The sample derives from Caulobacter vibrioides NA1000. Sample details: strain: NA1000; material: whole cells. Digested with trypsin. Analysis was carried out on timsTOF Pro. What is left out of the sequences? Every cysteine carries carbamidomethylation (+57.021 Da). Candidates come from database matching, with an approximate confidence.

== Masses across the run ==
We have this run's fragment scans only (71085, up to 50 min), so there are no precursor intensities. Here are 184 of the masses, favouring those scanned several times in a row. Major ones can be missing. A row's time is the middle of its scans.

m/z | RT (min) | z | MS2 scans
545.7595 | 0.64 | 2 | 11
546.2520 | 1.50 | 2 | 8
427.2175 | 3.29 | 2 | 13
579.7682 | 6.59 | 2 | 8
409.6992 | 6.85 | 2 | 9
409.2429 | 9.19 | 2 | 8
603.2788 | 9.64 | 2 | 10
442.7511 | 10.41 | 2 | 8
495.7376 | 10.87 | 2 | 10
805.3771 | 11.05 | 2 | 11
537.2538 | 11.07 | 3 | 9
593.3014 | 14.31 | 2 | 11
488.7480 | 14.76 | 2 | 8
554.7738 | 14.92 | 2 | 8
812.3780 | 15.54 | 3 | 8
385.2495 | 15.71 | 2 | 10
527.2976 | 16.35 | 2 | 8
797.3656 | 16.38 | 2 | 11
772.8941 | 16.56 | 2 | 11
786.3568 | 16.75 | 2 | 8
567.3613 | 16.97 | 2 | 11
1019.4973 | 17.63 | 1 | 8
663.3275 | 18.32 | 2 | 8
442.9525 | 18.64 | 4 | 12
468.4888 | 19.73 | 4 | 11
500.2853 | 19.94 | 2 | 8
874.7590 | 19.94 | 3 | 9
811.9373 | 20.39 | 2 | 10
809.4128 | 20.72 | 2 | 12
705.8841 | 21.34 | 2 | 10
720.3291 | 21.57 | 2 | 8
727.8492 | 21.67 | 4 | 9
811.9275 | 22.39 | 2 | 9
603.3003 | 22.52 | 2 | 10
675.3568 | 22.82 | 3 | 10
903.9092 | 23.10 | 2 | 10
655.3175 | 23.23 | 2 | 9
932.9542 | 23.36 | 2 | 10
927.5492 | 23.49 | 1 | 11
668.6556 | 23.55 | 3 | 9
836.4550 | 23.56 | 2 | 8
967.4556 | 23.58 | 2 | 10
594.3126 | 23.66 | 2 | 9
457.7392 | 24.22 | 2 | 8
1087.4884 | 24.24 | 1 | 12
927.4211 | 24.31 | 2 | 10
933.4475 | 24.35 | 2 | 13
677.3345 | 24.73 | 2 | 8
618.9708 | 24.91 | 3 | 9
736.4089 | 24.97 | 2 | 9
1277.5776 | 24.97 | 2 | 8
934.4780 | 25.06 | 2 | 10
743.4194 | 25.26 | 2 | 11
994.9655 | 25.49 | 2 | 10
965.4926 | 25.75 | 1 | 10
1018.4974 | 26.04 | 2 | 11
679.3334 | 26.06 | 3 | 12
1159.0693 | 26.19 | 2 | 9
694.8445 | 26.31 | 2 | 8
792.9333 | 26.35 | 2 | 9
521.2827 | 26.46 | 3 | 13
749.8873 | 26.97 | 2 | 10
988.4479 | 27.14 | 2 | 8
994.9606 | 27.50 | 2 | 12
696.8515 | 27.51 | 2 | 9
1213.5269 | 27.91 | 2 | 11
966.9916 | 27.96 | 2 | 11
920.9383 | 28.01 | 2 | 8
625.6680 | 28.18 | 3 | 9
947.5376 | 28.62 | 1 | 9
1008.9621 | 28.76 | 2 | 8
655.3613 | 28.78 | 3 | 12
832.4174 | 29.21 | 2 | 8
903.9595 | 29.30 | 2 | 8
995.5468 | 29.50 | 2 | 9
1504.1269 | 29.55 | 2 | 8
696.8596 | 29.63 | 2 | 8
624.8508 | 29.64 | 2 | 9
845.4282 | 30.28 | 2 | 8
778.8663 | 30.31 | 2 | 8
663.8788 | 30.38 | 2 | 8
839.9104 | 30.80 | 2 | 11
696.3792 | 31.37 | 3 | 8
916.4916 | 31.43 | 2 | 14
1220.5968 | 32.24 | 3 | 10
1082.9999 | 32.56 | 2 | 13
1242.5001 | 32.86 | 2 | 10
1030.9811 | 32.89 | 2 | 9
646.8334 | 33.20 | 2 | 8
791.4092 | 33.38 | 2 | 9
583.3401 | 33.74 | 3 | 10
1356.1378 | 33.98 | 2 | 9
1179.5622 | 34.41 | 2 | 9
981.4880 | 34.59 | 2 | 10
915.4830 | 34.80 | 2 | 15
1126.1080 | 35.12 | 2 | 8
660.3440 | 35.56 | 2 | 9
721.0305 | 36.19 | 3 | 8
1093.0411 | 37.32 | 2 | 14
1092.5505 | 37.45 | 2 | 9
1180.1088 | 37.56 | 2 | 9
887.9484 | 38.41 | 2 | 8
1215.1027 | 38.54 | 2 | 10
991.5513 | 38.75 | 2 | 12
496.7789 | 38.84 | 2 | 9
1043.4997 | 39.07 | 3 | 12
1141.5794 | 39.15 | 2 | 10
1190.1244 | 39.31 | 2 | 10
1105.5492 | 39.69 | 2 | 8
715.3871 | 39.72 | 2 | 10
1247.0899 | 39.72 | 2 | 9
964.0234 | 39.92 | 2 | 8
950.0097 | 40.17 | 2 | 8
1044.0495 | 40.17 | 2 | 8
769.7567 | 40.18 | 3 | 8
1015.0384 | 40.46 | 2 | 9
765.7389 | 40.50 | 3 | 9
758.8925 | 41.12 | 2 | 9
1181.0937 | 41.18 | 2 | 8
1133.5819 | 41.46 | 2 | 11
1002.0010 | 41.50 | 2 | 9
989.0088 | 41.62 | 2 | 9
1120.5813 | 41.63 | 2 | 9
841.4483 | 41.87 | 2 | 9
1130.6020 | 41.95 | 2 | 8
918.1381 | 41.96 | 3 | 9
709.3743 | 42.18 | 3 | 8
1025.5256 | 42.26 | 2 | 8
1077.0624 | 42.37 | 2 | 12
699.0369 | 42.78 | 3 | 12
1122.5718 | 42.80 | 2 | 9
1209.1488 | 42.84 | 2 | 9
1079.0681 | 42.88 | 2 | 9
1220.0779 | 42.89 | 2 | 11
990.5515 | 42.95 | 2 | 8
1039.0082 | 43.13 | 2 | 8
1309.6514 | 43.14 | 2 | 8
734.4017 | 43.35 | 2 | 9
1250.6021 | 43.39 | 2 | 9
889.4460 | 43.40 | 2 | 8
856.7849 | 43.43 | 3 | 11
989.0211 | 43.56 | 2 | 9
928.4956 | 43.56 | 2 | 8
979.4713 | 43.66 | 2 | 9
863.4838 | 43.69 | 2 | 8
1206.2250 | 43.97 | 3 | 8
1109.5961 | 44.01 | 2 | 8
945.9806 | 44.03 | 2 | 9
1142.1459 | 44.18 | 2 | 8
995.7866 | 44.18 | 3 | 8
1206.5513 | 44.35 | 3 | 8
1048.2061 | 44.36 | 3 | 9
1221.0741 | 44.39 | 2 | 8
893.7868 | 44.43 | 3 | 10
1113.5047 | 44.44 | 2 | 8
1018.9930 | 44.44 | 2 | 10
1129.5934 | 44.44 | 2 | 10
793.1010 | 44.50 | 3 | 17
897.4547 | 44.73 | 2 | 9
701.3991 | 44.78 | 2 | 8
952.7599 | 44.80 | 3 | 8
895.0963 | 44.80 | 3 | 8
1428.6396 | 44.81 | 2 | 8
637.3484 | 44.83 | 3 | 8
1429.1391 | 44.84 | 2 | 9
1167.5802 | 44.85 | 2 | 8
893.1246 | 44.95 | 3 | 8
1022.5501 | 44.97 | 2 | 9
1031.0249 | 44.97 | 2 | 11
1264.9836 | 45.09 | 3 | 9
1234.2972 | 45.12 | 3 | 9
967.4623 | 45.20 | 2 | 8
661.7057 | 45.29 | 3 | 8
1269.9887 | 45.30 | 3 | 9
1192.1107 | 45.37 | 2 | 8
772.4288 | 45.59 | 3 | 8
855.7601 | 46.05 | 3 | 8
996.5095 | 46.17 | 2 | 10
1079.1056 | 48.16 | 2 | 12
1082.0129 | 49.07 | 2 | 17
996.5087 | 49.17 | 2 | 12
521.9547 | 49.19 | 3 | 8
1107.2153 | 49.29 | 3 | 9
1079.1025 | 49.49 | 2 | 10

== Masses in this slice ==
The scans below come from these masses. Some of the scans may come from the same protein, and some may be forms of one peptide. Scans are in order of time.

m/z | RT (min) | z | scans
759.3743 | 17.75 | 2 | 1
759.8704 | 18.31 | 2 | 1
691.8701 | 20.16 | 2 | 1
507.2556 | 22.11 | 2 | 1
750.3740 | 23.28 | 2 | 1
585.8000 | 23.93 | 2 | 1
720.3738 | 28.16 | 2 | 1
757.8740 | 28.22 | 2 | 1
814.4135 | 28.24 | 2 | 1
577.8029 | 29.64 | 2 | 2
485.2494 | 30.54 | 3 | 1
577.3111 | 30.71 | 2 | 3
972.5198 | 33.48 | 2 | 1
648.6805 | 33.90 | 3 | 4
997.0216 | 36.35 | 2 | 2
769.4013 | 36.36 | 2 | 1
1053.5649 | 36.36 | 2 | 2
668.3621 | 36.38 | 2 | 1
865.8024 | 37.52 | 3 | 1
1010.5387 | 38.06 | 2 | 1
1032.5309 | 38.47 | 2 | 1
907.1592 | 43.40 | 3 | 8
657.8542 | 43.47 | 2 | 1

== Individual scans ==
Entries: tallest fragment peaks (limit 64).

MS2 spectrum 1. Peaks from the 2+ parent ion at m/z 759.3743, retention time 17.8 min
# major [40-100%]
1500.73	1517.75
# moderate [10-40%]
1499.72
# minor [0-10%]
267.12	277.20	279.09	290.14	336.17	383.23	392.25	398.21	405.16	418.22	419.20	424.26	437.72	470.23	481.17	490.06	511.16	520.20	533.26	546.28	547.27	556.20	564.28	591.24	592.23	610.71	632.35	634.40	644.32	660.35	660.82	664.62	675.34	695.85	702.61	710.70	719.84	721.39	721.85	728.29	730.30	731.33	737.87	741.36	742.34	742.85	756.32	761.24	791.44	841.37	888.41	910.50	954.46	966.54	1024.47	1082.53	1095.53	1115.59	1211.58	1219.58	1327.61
ID: QAVHQILHGEDDR
Match probability: 99%
Protein: Phospho-2-dehydro-3-deoxyheptonate aldolase (CCNA_01463, A0A0H3C6M7) (or a close relative)
Matched peaks: y2 +DR 290.14, y5 +GED 591.24, y6 +H 728.29, y7 +L 841.37, y8 +I 954.46, y9 +Q 1082.53, y10 +H 1219.58, b5 564.28, y9-17^2+ 533.26, b4-18 418.22, b4-17 419.20, b5-18 546.28, b5-17 547.27, b6-17 660.35, b8-17 910.50, b9-18 966.54, b11-17 1211.58, precursor 1517.75

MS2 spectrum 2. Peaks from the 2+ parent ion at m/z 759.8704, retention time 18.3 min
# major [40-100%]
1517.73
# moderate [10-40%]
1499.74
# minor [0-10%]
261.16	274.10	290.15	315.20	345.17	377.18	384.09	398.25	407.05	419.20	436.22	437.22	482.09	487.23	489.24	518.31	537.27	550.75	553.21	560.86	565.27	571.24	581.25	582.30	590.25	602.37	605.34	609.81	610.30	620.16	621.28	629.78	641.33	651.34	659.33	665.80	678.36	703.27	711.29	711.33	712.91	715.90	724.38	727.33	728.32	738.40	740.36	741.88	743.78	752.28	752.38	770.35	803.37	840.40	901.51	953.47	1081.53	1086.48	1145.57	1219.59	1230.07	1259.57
ID: unknown

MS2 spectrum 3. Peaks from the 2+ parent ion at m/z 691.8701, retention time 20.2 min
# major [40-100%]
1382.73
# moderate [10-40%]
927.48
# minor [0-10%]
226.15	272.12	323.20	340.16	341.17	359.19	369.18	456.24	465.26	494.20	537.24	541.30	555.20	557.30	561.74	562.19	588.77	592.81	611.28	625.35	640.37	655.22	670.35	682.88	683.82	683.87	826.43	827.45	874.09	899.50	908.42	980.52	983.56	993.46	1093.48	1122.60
ID: RAEAIVGETPPKD
Match probability: 90%
Protein: Lysophospholipid acyltransferase (CCNA_00306, A0A0H3C491)
Matched peaks: y3 +PKD 359.19, y4 +P 456.24, b6 640.37, b8 +GE 826.43, b9 +T 927.48, b12^2+ +PPK 625.35, y3-18 341.17, b3-17 340.16

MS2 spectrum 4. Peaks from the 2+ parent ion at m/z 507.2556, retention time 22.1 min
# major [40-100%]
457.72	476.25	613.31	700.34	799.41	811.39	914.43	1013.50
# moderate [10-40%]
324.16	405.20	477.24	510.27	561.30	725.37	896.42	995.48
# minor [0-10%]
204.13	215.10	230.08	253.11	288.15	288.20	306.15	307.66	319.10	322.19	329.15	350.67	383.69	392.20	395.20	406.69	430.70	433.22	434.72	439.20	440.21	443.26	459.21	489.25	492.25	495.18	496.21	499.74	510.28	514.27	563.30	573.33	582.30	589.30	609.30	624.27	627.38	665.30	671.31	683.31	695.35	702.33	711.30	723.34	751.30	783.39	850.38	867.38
ID: VDVSHANSGK
Match probability: 99%
Protein: Phospho-2-dehydro-3-deoxyheptonate aldolase (CCNA_01463, A0A0H3C6M7)
Matched peaks: y2 +GK 204.13, y5 +ANS 476.25, y6 +H 613.31, y7 +S 700.34, y7^2+ 350.67, y8 +V 799.41, y9 +D 914.43, y9^2+ 457.72, b2 +VD 215.10, b6 609.30, b7 +N 723.34, b9 +SG 867.38, y5-17 459.21, y7-17 683.31, y9-18 896.42, b9-17 850.38, precursor 1013.50, int DVSH 439.20

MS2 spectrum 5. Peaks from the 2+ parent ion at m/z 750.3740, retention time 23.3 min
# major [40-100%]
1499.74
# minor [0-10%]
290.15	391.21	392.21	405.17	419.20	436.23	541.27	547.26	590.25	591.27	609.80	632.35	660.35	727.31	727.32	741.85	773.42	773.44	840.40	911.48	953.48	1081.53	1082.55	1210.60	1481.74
ID: [-17.0265]-QAVHQILHGQDDR
Match probability: 99%
Protein: Phospho-2-dehydro-3-deoxyheptonate aldolase (CCNA_01463, A0A0H3C6M7)
Matched peaks: y2 +DR 290.15, y3 +D 405.17, y5 +GQ 590.25, y6 +H 727.31, y7 +L 840.40, y8 +I 953.48, y9 +Q 1081.53, y9^2+ 541.27, y10^2+ +H 609.80, b4 419.20, b5 +Q 547.26, b6 +I 660.35, b7 +L 773.42, b11 1210.60, a6 632.35, precursor-17^2+ 741.85, precursor 1499.74, y9 13C 1082.55

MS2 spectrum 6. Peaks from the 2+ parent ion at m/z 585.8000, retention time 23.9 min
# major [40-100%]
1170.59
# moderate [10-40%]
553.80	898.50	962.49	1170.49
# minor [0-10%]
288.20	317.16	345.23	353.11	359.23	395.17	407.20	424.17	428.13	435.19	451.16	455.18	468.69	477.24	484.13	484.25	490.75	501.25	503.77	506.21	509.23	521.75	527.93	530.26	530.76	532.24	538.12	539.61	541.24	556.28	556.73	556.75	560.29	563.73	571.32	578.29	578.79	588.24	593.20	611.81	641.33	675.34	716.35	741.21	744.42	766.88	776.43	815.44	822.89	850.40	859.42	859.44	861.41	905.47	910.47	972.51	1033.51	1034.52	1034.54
ID: HAGELEVIM[+15.9949]R
Match probability: 90%
Protein: Phospho-2-dehydro-3-deoxyheptonate aldolase (CCNA_01463, A0A0H3C6M7)
Matched peaks: y6 776.43, y7 +E 905.47, y8 +G 962.49, y9 +A 1033.51, b4 395.17, precursor-64^2+ 553.80, precursor 1170.59, y9 13C 1034.52

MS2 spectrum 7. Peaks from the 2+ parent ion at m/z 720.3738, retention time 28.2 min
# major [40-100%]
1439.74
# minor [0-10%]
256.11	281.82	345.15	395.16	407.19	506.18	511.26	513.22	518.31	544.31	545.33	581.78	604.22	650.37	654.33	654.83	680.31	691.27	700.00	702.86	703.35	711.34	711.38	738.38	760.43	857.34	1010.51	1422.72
ID: ERHAGELEVIMR
Match probability: 90%
Protein: Phospho-2-dehydro-3-deoxyheptonate aldolase (CCNA_01463, A0A0H3C6M7)
Matched peaks: y4 518.31, y6 +LE 760.43, b6 680.31, b9^2+ +LEV 511.26, precursor-18^2+ 711.38, precursor 1439.74

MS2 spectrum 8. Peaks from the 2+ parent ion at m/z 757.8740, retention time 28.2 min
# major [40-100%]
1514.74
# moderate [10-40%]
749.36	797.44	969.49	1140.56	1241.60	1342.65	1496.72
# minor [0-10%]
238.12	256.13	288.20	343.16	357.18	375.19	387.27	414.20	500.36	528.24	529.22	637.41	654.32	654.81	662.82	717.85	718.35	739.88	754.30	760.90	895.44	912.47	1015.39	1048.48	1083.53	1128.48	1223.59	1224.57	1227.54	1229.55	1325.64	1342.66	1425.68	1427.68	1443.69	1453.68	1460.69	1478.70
ID: ATTTGNGDCHLVLR
Match probability: 99%
Protein: Phospho-2-dehydro-3-deoxyheptonate aldolase (CCNA_01463, A0A0H3C6M7)
Matched peaks: y2 +LR 288.20, y3 +V 387.27, y4 +L 500.36, y5 +H 637.41, y6 +C 797.44, y7 +D 912.47, y8 +G 969.49, y9 +N 1083.53, y10 +G 1140.56, y11 +T 1241.60, y12 +T 1342.65, y13 +T 1443.69, b4 375.19, b10 1015.39, b11 +L 1128.48, b12 +V 1227.54, y7-17 895.44, y11-18 1223.59, y11-17 1224.57, y12-18^2+ 662.82, y13-18 1425.68, b3-18 256.13, b4-18 357.18, b5-18 414.20, b6-18 528.24, b6-17 529.22, precursor-17^2+ 749.36, precursor 1514.74

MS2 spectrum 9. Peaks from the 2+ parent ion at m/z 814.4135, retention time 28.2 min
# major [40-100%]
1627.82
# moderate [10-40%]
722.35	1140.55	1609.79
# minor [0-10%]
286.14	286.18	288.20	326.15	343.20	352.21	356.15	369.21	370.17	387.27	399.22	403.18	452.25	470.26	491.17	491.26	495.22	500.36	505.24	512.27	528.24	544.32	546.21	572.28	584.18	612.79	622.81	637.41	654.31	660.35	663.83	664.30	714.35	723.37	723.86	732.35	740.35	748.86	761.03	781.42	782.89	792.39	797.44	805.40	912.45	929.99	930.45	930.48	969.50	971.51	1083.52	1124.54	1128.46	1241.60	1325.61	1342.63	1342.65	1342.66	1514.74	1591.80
Relative to scan 8, this peptide measures about 113.08 Da heavier. Shared peaks include scan 8's y5, y6, y7, y8, y9, y10, y11 and y12. Shifted by that mass: that scan's b10 to 1128.46 (b11 here).
ID: IATTTGNGDCHLVLR
Match probability: 99%
Protein: Phospho-2-dehydro-3-deoxyheptonate aldolase (CCNA_01463, A0A0H3C6M7)
Matched peaks: y2 +LR 288.20, y3 +V 387.27, y4 +L 500.36, y5 +H 637.41, y6 +C 797.44, y7 +D 912.45, y8 +G 969.50, y9 +N 1083.52, y10 +G 1140.55, y11 +T 1241.60, y12 +T 1342.66, y13^2+ +T 722.35, y14 +A 1514.74, b3 +IAT 286.18, b11 1128.46, y11-17^2+ 612.79, y12-17 1325.61, y14-18^2+ 748.86, b4-18 369.21, b5-18 470.26, precursor-18^2+ 805.40, precursor 1627.82

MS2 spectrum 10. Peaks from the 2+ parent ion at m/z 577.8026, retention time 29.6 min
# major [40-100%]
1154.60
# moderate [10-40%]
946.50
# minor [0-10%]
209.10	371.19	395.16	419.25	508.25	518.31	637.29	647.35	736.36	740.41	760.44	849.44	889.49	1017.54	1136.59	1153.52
Against scan 6, the neutral mass is about 15.99 Da lighter. Shared peaks include that scan's b4. Shifted by that mass: scan 6's y6 to 760.44, y7 to 889.49, y8 to 946.50, y9 to 1017.54.
ID: HAGELEVIMR
Match probability: 99%
Protein: Phospho-2-dehydro-3-deoxyheptonate aldolase (CCNA_01463, A0A0H3C6M7)
Matched peaks: y3 +IMR 419.25, y4 +V 518.31, y5 +E 647.35, y6 +L 760.44, y7 +E 889.49, y8 +G 946.50, y9 +A 1017.54, b2 +HA 209.10, b4 +GE 395.16, b5 +L 508.25, b6 +E 637.29, b7 +V 736.36, b8 +I 849.44, precursor 1154.60, int AGEL 371.19

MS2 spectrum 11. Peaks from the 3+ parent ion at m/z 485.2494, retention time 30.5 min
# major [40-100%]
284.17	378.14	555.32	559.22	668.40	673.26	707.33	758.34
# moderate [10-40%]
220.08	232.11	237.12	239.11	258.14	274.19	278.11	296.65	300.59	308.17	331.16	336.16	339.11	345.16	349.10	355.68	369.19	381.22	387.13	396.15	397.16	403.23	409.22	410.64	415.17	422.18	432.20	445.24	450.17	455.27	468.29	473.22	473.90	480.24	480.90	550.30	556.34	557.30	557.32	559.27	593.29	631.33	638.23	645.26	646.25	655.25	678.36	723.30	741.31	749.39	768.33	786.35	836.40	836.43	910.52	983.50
ID: EEHYNLISALHK
Match probability: 90%
Protein: Replication-associated recombination protein A (CCNA_01342, A0A0H3C719)
Matched peaks: y2 +HK 284.17, y4 +AL 468.29, y5 +S 555.32, y6 +I 668.40, b3 +EEH 396.15, b4 +Y 559.22, b5 +N 673.26, b6 +L 786.35, b3-18 378.14, b5-18 655.25, b6-18 768.33, a5 645.26, a6 758.34, int SALH 409.22, int HYN 415.17

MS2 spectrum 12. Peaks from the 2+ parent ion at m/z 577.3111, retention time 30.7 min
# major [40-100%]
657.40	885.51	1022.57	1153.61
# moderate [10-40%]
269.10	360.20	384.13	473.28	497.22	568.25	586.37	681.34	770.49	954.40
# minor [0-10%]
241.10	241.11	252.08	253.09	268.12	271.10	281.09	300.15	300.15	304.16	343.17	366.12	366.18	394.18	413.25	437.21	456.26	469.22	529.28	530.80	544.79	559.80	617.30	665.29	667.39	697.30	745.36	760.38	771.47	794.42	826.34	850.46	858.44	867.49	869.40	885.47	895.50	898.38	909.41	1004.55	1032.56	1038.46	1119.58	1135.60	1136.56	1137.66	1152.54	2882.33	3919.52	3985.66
ID: MHDIAILGAGR
Match probability: 99%
Protein: Myo-inositol 2-dehydrogenase IdhA (idhA, A0A0H3C7V9)
Matched peaks: y4 360.20, y5 +L 473.28, y6 +I 586.37, y7 +A 657.40, y8 +I 770.49, y9 +D 885.51, y10 +H 1022.57, b2 +MH 269.10, b3 +D 384.13, b4 +I 497.22, b5 +A 568.25, b6 +I 681.34, b7 +L 794.42, y4-17 343.17, y5-17 456.26, y10-18 1004.55, b3-18 366.12, a2 241.11, a4 469.22, precursor 1153.61, int HD 253.09, int DIA 300.15, int HDI 366.18, int HDIA 437.21

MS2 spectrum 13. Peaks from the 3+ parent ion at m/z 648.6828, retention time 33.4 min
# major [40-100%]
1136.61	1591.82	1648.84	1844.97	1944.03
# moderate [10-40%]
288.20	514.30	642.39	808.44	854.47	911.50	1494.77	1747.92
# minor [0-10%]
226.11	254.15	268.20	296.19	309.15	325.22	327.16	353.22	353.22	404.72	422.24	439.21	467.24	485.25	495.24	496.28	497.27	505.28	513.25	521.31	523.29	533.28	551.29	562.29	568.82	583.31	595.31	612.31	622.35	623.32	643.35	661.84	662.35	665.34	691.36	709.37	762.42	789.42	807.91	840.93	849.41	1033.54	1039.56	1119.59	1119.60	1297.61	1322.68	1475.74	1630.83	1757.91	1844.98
ID: VPVGPATWPQGPDKPEIR
Match probability: 99%
Protein: Lysophospholipid acyltransferase (CCNA_00306, A0A0H3C491)
Matched peaks: y2 +IR 288.20, y4 +PE 514.30, y5 +K 642.39, y7 +PD 854.47, y8 +G 911.50, y9 +Q 1039.56, y10 +P 1136.61, y11 +W 1322.68, y11^2+ 661.84, y13 +AT 1494.77, y14 +P 1591.82, y15 +G 1648.84, y16 +V 1747.92, y17 +P 1844.97, b3 +VPV 296.19, b4 +G 353.22, b6 +PA 521.31, b7 +T 622.35, b8 +W 808.44, b10 +PQ 1033.54, y4-18 496.28, y4-17 497.27, y10-17 1119.59, y15-18 1630.83, a3 268.20, a4 325.22, precursor 1944.03, int PVG 254.15, int GPAT 327.16, int PVGPA 422.24, int TWPQ 513.25, int PVGPAT 523.29, int PQGPDK 623.32

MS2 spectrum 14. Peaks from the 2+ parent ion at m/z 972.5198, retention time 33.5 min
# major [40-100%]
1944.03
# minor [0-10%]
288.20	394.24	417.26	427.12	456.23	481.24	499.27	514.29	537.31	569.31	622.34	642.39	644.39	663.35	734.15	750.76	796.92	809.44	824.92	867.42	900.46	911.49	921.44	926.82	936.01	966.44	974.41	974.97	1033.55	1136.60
The same neutral mass as scan 13, in a different charge state and at about the same time. Recurring here: scan 13's b7, b10, y2, y4, y5, y8 and y10.
ID: VPVGPATWPQGPDKPEIR
Match probability: 90%
Protein: Lysophospholipid acyltransferase (CCNA_00306, A0A0H3C491)
Matched peaks: y2 +IR 288.20, y4 +PE 514.29, y5 +K 642.39, y8 +GPD 911.49, y10 +PQ 1136.60, y15^2+ 824.92, b7 622.34, b10 +WPQ 1033.55, precursor 1944.03

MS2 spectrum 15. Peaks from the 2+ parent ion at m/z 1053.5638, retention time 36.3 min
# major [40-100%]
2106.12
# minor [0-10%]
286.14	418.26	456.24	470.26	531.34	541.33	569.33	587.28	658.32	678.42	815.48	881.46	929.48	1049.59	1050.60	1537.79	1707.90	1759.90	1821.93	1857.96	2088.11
ID: IAVDAVMAASQPHHFLAVTK
Match probability: 90%
Protein: Phospho-2-dehydro-3-deoxyheptonate aldolase (CCNA_01463, A0A0H3C6M7)
Matched peaks: y4 418.26, y5 +L 531.34, y6 +F 678.42, y7 +H 815.48, y9 +PH 1049.59, y14 1537.79, y16 +AV 1707.90, b5 470.26, b6 +V 569.33, b10 929.48, b17 1759.90, a6 541.33, precursor 2106.12

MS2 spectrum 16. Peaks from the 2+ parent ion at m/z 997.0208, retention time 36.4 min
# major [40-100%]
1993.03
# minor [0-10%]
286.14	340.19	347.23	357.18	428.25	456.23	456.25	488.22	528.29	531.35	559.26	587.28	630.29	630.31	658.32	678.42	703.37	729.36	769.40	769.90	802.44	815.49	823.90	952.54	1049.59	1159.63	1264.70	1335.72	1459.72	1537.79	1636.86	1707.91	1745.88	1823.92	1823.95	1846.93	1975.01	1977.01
Compared with scan 15, this peptide measures about 113.09 Da lighter. The peaks in common include that scan's y5, y6, y7, y9, y14 and y16. Moved by the same mass: scan 15's b5 to 357.18 (b4 here), b6 to 456.25 (b5 here).
ID: AVDAVMAASQPHHFLAVTK
Match probability: 99%
Protein: Phospho-2-dehydro-3-deoxyheptonate aldolase (CCNA_01463, A0A0H3C6M7)
Matched peaks: y3 +VTK 347.23, y5 +LA 531.35, y6 +F 678.42, y7 +H 815.49, y8 +H 952.54, y9 +P 1049.59, y11 +SQ 1264.70, y12 +A 1335.72, y14 +MA 1537.79, y14^2+ 769.40, y15 +V 1636.86, y16 +A 1707.91, b3 +AVD 286.14, b4 +A 357.18, b5 +V 456.25, b6 +M 587.28, b7 +A 658.32, b8 +A 729.36, b16^2+ 823.90, b17 +V 1745.88, b18 +T 1846.93, y10-18 1159.63, a5 428.25, precursor 1993.03, int PHHFLA 703.37, y14^2+ 13C 769.90

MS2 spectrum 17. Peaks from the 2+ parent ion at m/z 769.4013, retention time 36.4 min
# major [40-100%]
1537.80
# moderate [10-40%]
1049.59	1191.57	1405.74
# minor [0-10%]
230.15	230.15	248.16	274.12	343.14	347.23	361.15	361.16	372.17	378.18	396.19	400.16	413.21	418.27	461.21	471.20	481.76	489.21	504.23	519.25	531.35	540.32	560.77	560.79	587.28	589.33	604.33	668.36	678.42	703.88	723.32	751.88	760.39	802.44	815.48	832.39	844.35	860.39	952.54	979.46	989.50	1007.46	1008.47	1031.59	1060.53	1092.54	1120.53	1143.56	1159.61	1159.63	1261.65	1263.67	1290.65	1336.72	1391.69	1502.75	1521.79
Against scan 16, the neutral mass is about 455.24 Da lighter. Shared peaks include scan 16's y3, y5, y6, y7, y8 and y9. Shifted by that mass: scan 16's b8 to 274.12 (b3 here), b17 to 1290.65 (b12 here), b18 to 1391.69 (b13 here).
ID: MAASQPHHFLAVTK
Match probability: 99%
Protein: Phospho-2-dehydro-3-deoxyheptonate aldolase (CCNA_01463, A0A0H3C6M7)
Matched peaks: y2 +TK 248.16, y3 +V 347.23, y4 +A 418.27, y5 +L 531.35, y6 +F 678.42, y7 +H 815.48, y8 +H 952.54, y9 +P 1049.59, y10^2+ +Q 589.33, y12^2+ +AS 668.36, y13^2+ +A 703.88, b3 +MAA 274.12, b4 +S 361.15, b5 +Q 489.21, b7 +PH 723.32, b8 +H 860.39, b9 +F 1007.46, b9^2+ 504.23, b10 +L 1120.53, b10^2+ 560.77, b11 +A 1191.57, b12 +V 1290.65, b13 +T 1391.69, y2-18 230.15, y9-18 1031.59, y10-18 1159.63, b4-18 343.14, b5-18 471.20, b11-18^2+ 587.28, a8 832.39, a9 979.46, a10 1092.54, precursor-18^2+ 760.39, precursor 1537.80, int PHHF 519.25

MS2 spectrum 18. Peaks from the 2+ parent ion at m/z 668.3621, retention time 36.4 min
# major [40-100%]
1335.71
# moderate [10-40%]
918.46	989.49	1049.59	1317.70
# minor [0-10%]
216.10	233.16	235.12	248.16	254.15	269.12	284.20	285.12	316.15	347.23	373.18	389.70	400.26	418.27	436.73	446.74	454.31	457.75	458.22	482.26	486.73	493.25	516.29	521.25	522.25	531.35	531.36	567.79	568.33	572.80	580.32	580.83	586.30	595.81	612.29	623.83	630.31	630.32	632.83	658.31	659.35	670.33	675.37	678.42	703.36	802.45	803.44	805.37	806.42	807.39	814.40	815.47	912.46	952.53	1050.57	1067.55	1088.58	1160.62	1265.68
Compared with scan 17, this peptide measures about 202.08 Da lighter. Shared peaks include scan 17's y2, y3, y4, y5, y6, y7, y8 and y9. Moved by the same mass: that scan's b7 to 521.25 (b5 here), b8 to 658.31 (b6 here), b9 to 805.37 (b7 here), b10 to 918.46 (b8 here), b11 to 989.49 (b9 here).
ID: ASQPHHFLAVTK
Match probability: 99%
Protein: Phospho-2-dehydro-3-deoxyheptonate aldolase (CCNA_01463, A0A0H3C6M7)
Matched peaks: y2 +TK 248.16, y3 +V 347.23, y4 +A 418.27, y5 +L 531.35, y6 +F 678.42, y7 +H 815.47, y8 +H 952.53, y9 +P 1049.59, y11^2+ +SQ 632.83, b5 521.25, b6 +H 658.31, b7 +F 805.37, b8 +L 918.46, b9 +A 989.49, b10 +V 1088.58, y4-18 400.26, y9-18^2+ 516.29, y10-17 1160.62, y10-18^2+ 580.32, y11-18^2+ 623.83, b3-18 269.12, b9-17^2+ 486.73, b11-18^2+ 586.30, a5 493.25, a6 630.31, precursor-18^2+ 659.35, precursor 1335.71, int SQ 216.10, int PH 235.12, int LAV 284.20, int PHHFLA 703.36

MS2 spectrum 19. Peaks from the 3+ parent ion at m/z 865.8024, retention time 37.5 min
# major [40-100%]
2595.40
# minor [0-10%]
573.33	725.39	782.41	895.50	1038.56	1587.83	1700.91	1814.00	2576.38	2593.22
ID: LRPQSLDEVVGQQHLLGPEGPIGR
Match probability: 90%
Protein: Replication-associated recombination protein A (CCNA_01342, A0A0H3C719)
Matched peaks: y7 725.39, y8 +G 782.41, y9 +L 895.50, y11^2+ +HL 573.33, b9 1038.56, b14 1587.83, b15 +L 1700.91, b16 +L 1814.00, precursor 2595.40

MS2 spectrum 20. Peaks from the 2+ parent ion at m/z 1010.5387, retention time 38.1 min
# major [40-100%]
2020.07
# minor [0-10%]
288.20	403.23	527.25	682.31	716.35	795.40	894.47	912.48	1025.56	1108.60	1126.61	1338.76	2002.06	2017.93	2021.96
ID: PSTSTAHLVTLPVPTDDLR
Match probability: 90%
Protein: Phospho-2-dehydro-3-deoxyheptonate aldolase (CCNA_01463, A0A0H3C6M7)
Matched peaks: y2 +LR 288.20, y3 +D 403.23, y6 +PTD 716.35, y8 +PV 912.48, y9 +L 1025.56, y10 +T 1126.61, y12 +LV 1338.76, b7 682.31, b8 +L 795.40, b9 +V 894.47, b11 +TL 1108.60, b6-18 527.25, precursor 2020.07

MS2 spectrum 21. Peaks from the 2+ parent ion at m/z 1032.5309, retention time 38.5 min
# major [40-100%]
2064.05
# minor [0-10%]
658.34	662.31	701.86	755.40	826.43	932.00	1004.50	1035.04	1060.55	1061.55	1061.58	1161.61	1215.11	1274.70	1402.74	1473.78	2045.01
ID: SDLFQAAGLTPHAPSPLADR
Match probability: 90%
Protein: Replication-associated recombination protein A (CCNA_01342, A0A0H3C719)
Matched peaks: y7 755.40, y8 +A 826.43, y10 +PH 1060.55, y11 +T 1161.61, y12 +L 1274.70, y14 +AG 1402.74, y14^2+ 701.86, y15 +A 1473.78, b6 662.31, b10 1004.50, precursor 2064.05, y10 13C 1061.55

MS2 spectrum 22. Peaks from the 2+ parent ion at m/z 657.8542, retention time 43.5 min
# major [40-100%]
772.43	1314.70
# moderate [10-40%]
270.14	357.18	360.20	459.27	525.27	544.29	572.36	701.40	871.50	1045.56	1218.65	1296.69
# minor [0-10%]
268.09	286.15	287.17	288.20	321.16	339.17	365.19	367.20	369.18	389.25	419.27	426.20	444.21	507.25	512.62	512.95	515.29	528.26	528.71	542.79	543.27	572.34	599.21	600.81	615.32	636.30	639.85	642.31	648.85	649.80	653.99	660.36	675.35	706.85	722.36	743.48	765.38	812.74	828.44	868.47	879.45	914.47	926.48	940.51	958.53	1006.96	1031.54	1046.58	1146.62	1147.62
ID: PATSSVAEIVGGAR
Match probability: 99%
Protein: Phospho-2-dehydro-3-deoxyheptonate aldolase (CCNA_01463, A0A0H3C6M7)
Matched peaks: y4 360.20, y5 +V 459.27, y6 +I 572.36, y7 +E 701.40, y8 +A 772.43, y9 +V 871.50, y10 +S 958.53, y11 +S 1045.56, y12 +T 1146.62, b3 +PAT 270.14, b4 +S 357.18, b5 +S 444.21, b6 +V 543.27, y3-17 286.15, y10-18 940.51, y13-17^2+ 600.81, b4-18 339.17, b5-18 426.20, b6-18 525.27, a6 515.29, precursor-18^2+ 648.85, precursor 1314.70, y12 13C 1147.62

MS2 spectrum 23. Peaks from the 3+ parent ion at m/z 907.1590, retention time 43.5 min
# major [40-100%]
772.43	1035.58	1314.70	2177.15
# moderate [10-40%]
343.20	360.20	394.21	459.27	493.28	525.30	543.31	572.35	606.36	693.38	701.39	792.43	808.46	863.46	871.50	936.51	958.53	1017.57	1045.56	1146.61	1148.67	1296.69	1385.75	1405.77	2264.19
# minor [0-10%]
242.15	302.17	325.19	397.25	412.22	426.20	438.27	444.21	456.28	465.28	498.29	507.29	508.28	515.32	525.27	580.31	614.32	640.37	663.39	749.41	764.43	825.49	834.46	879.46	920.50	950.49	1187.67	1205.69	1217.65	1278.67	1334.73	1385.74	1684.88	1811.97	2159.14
Compared with scan 22, this peptide measures about 1404.76 Da heavier. Recurring here: scan 22's y5, y6, y7, y8, y9, y10, y11 and y12.
ID: LQTLSPPAQVIGEAPATSSVAEIVGGAR
Match probability: 99%
Protein: Phospho-2-dehydro-3-deoxyheptonate aldolase (CCNA_01463, A0A0H3C6M7)
Matched peaks: y4 360.20, y5 +V 459.27, y6 +I 572.35, y7 +E 701.39, y8 +A 772.43, y9 +V 871.50, y10 +S 958.53, y11 +S 1045.56, y12 +T 1146.61, y13 +A 1217.65, y14 +P 1314.70, y15 +A 1385.74, y15^2+ 693.38, y18 +IGE 1684.88, y23 2177.15, y24 +S 2264.19, b2 +LQ 242.15, b3 +T 343.20, b4 +L 456.28, b5 +S 543.31, b6 +P 640.37, b8 +PA 808.46, b9 +Q 936.51, b10 +V 1035.58, b11 +I 1148.67, b12 +G 1205.69, b13 +E 1334.73, b14 +A 1405.77, y14-18 1296.69, y23-18 2159.14, b3-18 325.19, b4-18 438.27, b5-18 525.30, b10-18 1017.57, b12-18 1187.67, a5 515.32, int TLS 302.17, int PPAQ 394.21, int PATSS 444.21, int PPAQV 493.28, int PPAQVI 606.36

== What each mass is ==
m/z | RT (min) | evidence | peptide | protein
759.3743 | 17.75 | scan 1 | QAVHQILHGEDDR | Phospho-2-dehydro-3-deoxyheptonate aldolase (A0A0H3C6M7) (or a close relative)
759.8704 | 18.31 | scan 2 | no label | -
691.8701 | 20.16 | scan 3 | RAEAIVGETPPKD | Lysophospholipid acyltransferase (A0A0H3C491)
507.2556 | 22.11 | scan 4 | VDVSHANSGK | Phospho-2-dehydro-3-deoxyheptonate aldolase (A0A0H3C6M7)
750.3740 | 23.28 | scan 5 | [-17.0265]-QAVHQILHGQDDR | Phospho-2-dehydro-3-deoxyheptonate aldolase (A0A0H3C6M7)
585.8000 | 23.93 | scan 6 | HAGELEVIM[+15.9949]R | Phospho-2-dehydro-3-deoxyheptonate aldolase (A0A0H3C6M7)
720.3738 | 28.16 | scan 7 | ERHAGELEVIMR | Phospho-2-dehydro-3-deoxyheptonate aldolase (A0A0H3C6M7)
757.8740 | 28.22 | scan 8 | ATTTGNGDCHLVLR | Phospho-2-dehydro-3-deoxyheptonate aldolase (A0A0H3C6M7)
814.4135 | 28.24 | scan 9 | IATTTGNGDCHLVLR | Phospho-2-dehydro-3-deoxyheptonate aldolase (A0A0H3C6M7)
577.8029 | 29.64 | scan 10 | HAGELEVIMR | Phospho-2-dehydro-3-deoxyheptonate aldolase (A0A0H3C6M7)
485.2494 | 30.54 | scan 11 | EEHYNLISALHK | Replication-associated recombination protein A (A0A0H3C719)
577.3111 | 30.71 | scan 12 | MHDIAILGAGR | idhA
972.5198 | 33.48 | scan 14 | VPVGPATWPQGPDKPEIR | Lysophospholipid acyltransferase (A0A0H3C491)
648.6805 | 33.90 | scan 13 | VPVGPATWPQGPDKPEIR | Lysophospholipid acyltransferase (A0A0H3C491)
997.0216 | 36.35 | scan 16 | AVDAVMAASQPHHFLAVTK | Phospho-2-dehydro-3-deoxyheptonate aldolase (A0A0H3C6M7)
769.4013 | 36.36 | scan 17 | MAASQPHHFLAVTK | Phospho-2-dehydro-3-deoxyheptonate aldolase (A0A0H3C6M7)
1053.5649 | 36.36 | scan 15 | IAVDAVMAASQPHHFLAVTK | Phospho-2-dehydro-3-deoxyheptonate aldolase (A0A0H3C6M7)
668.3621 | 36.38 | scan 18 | ASQPHHFLAVTK | Phospho-2-dehydro-3-deoxyheptonate aldolase (A0A0H3C6M7)
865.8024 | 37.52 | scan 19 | LRPQSLDEVVGQQHLLGPEGPIGR | Replication-associated recombination protein A (A0A0H3C719)
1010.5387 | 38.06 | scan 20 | PSTSTAHLVTLPVPTDDLR | Phospho-2-dehydro-3-deoxyheptonate aldolase (A0A0H3C6M7)
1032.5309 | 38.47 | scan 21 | SDLFQAAGLTPHAPSPLADR | Replication-associated recombination protein A (A0A0H3C719)
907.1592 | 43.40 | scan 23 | LQTLSPPAQVIGEAPATSSVAEIVGGAR | Phospho-2-dehydro-3-deoxyheptonate aldolase (A0A0H3C6M7)
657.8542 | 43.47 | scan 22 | PATSSVAEIVGGAR | Phospho-2-dehydro-3-deoxyheptonate aldolase (A0A0H3C6M7)

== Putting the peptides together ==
- Scans 1, 4, 5, 6, 7, 8, 9, 10, 15, 16, 17, 18, 20, 22 and 23: 14 peptides of Phospho-2-dehydro-3-deoxyheptonate aldolase (CCNA_01463, A0A0H3C6M7). These scans cover residues 2-20, 24-64, 92-103, 206-225, 231-245 and 275-284 of its 369 residues. 1 of the peptides could also come from a close relative.
- Scans 3, 13 and 14: 2 peptides of Lysophospholipid acyltransferase (CCNA_00306, A0A0H3C491). These scans cover residues 61-78 and 225-237 of its 237 residues.
- Scans 11, 19 and 21: 3 peptides of Replication-associated recombination protein A (CCNA_01342, A0A0H3C719). These scans cover residues 2-45 and 245-256 of its 433 residues.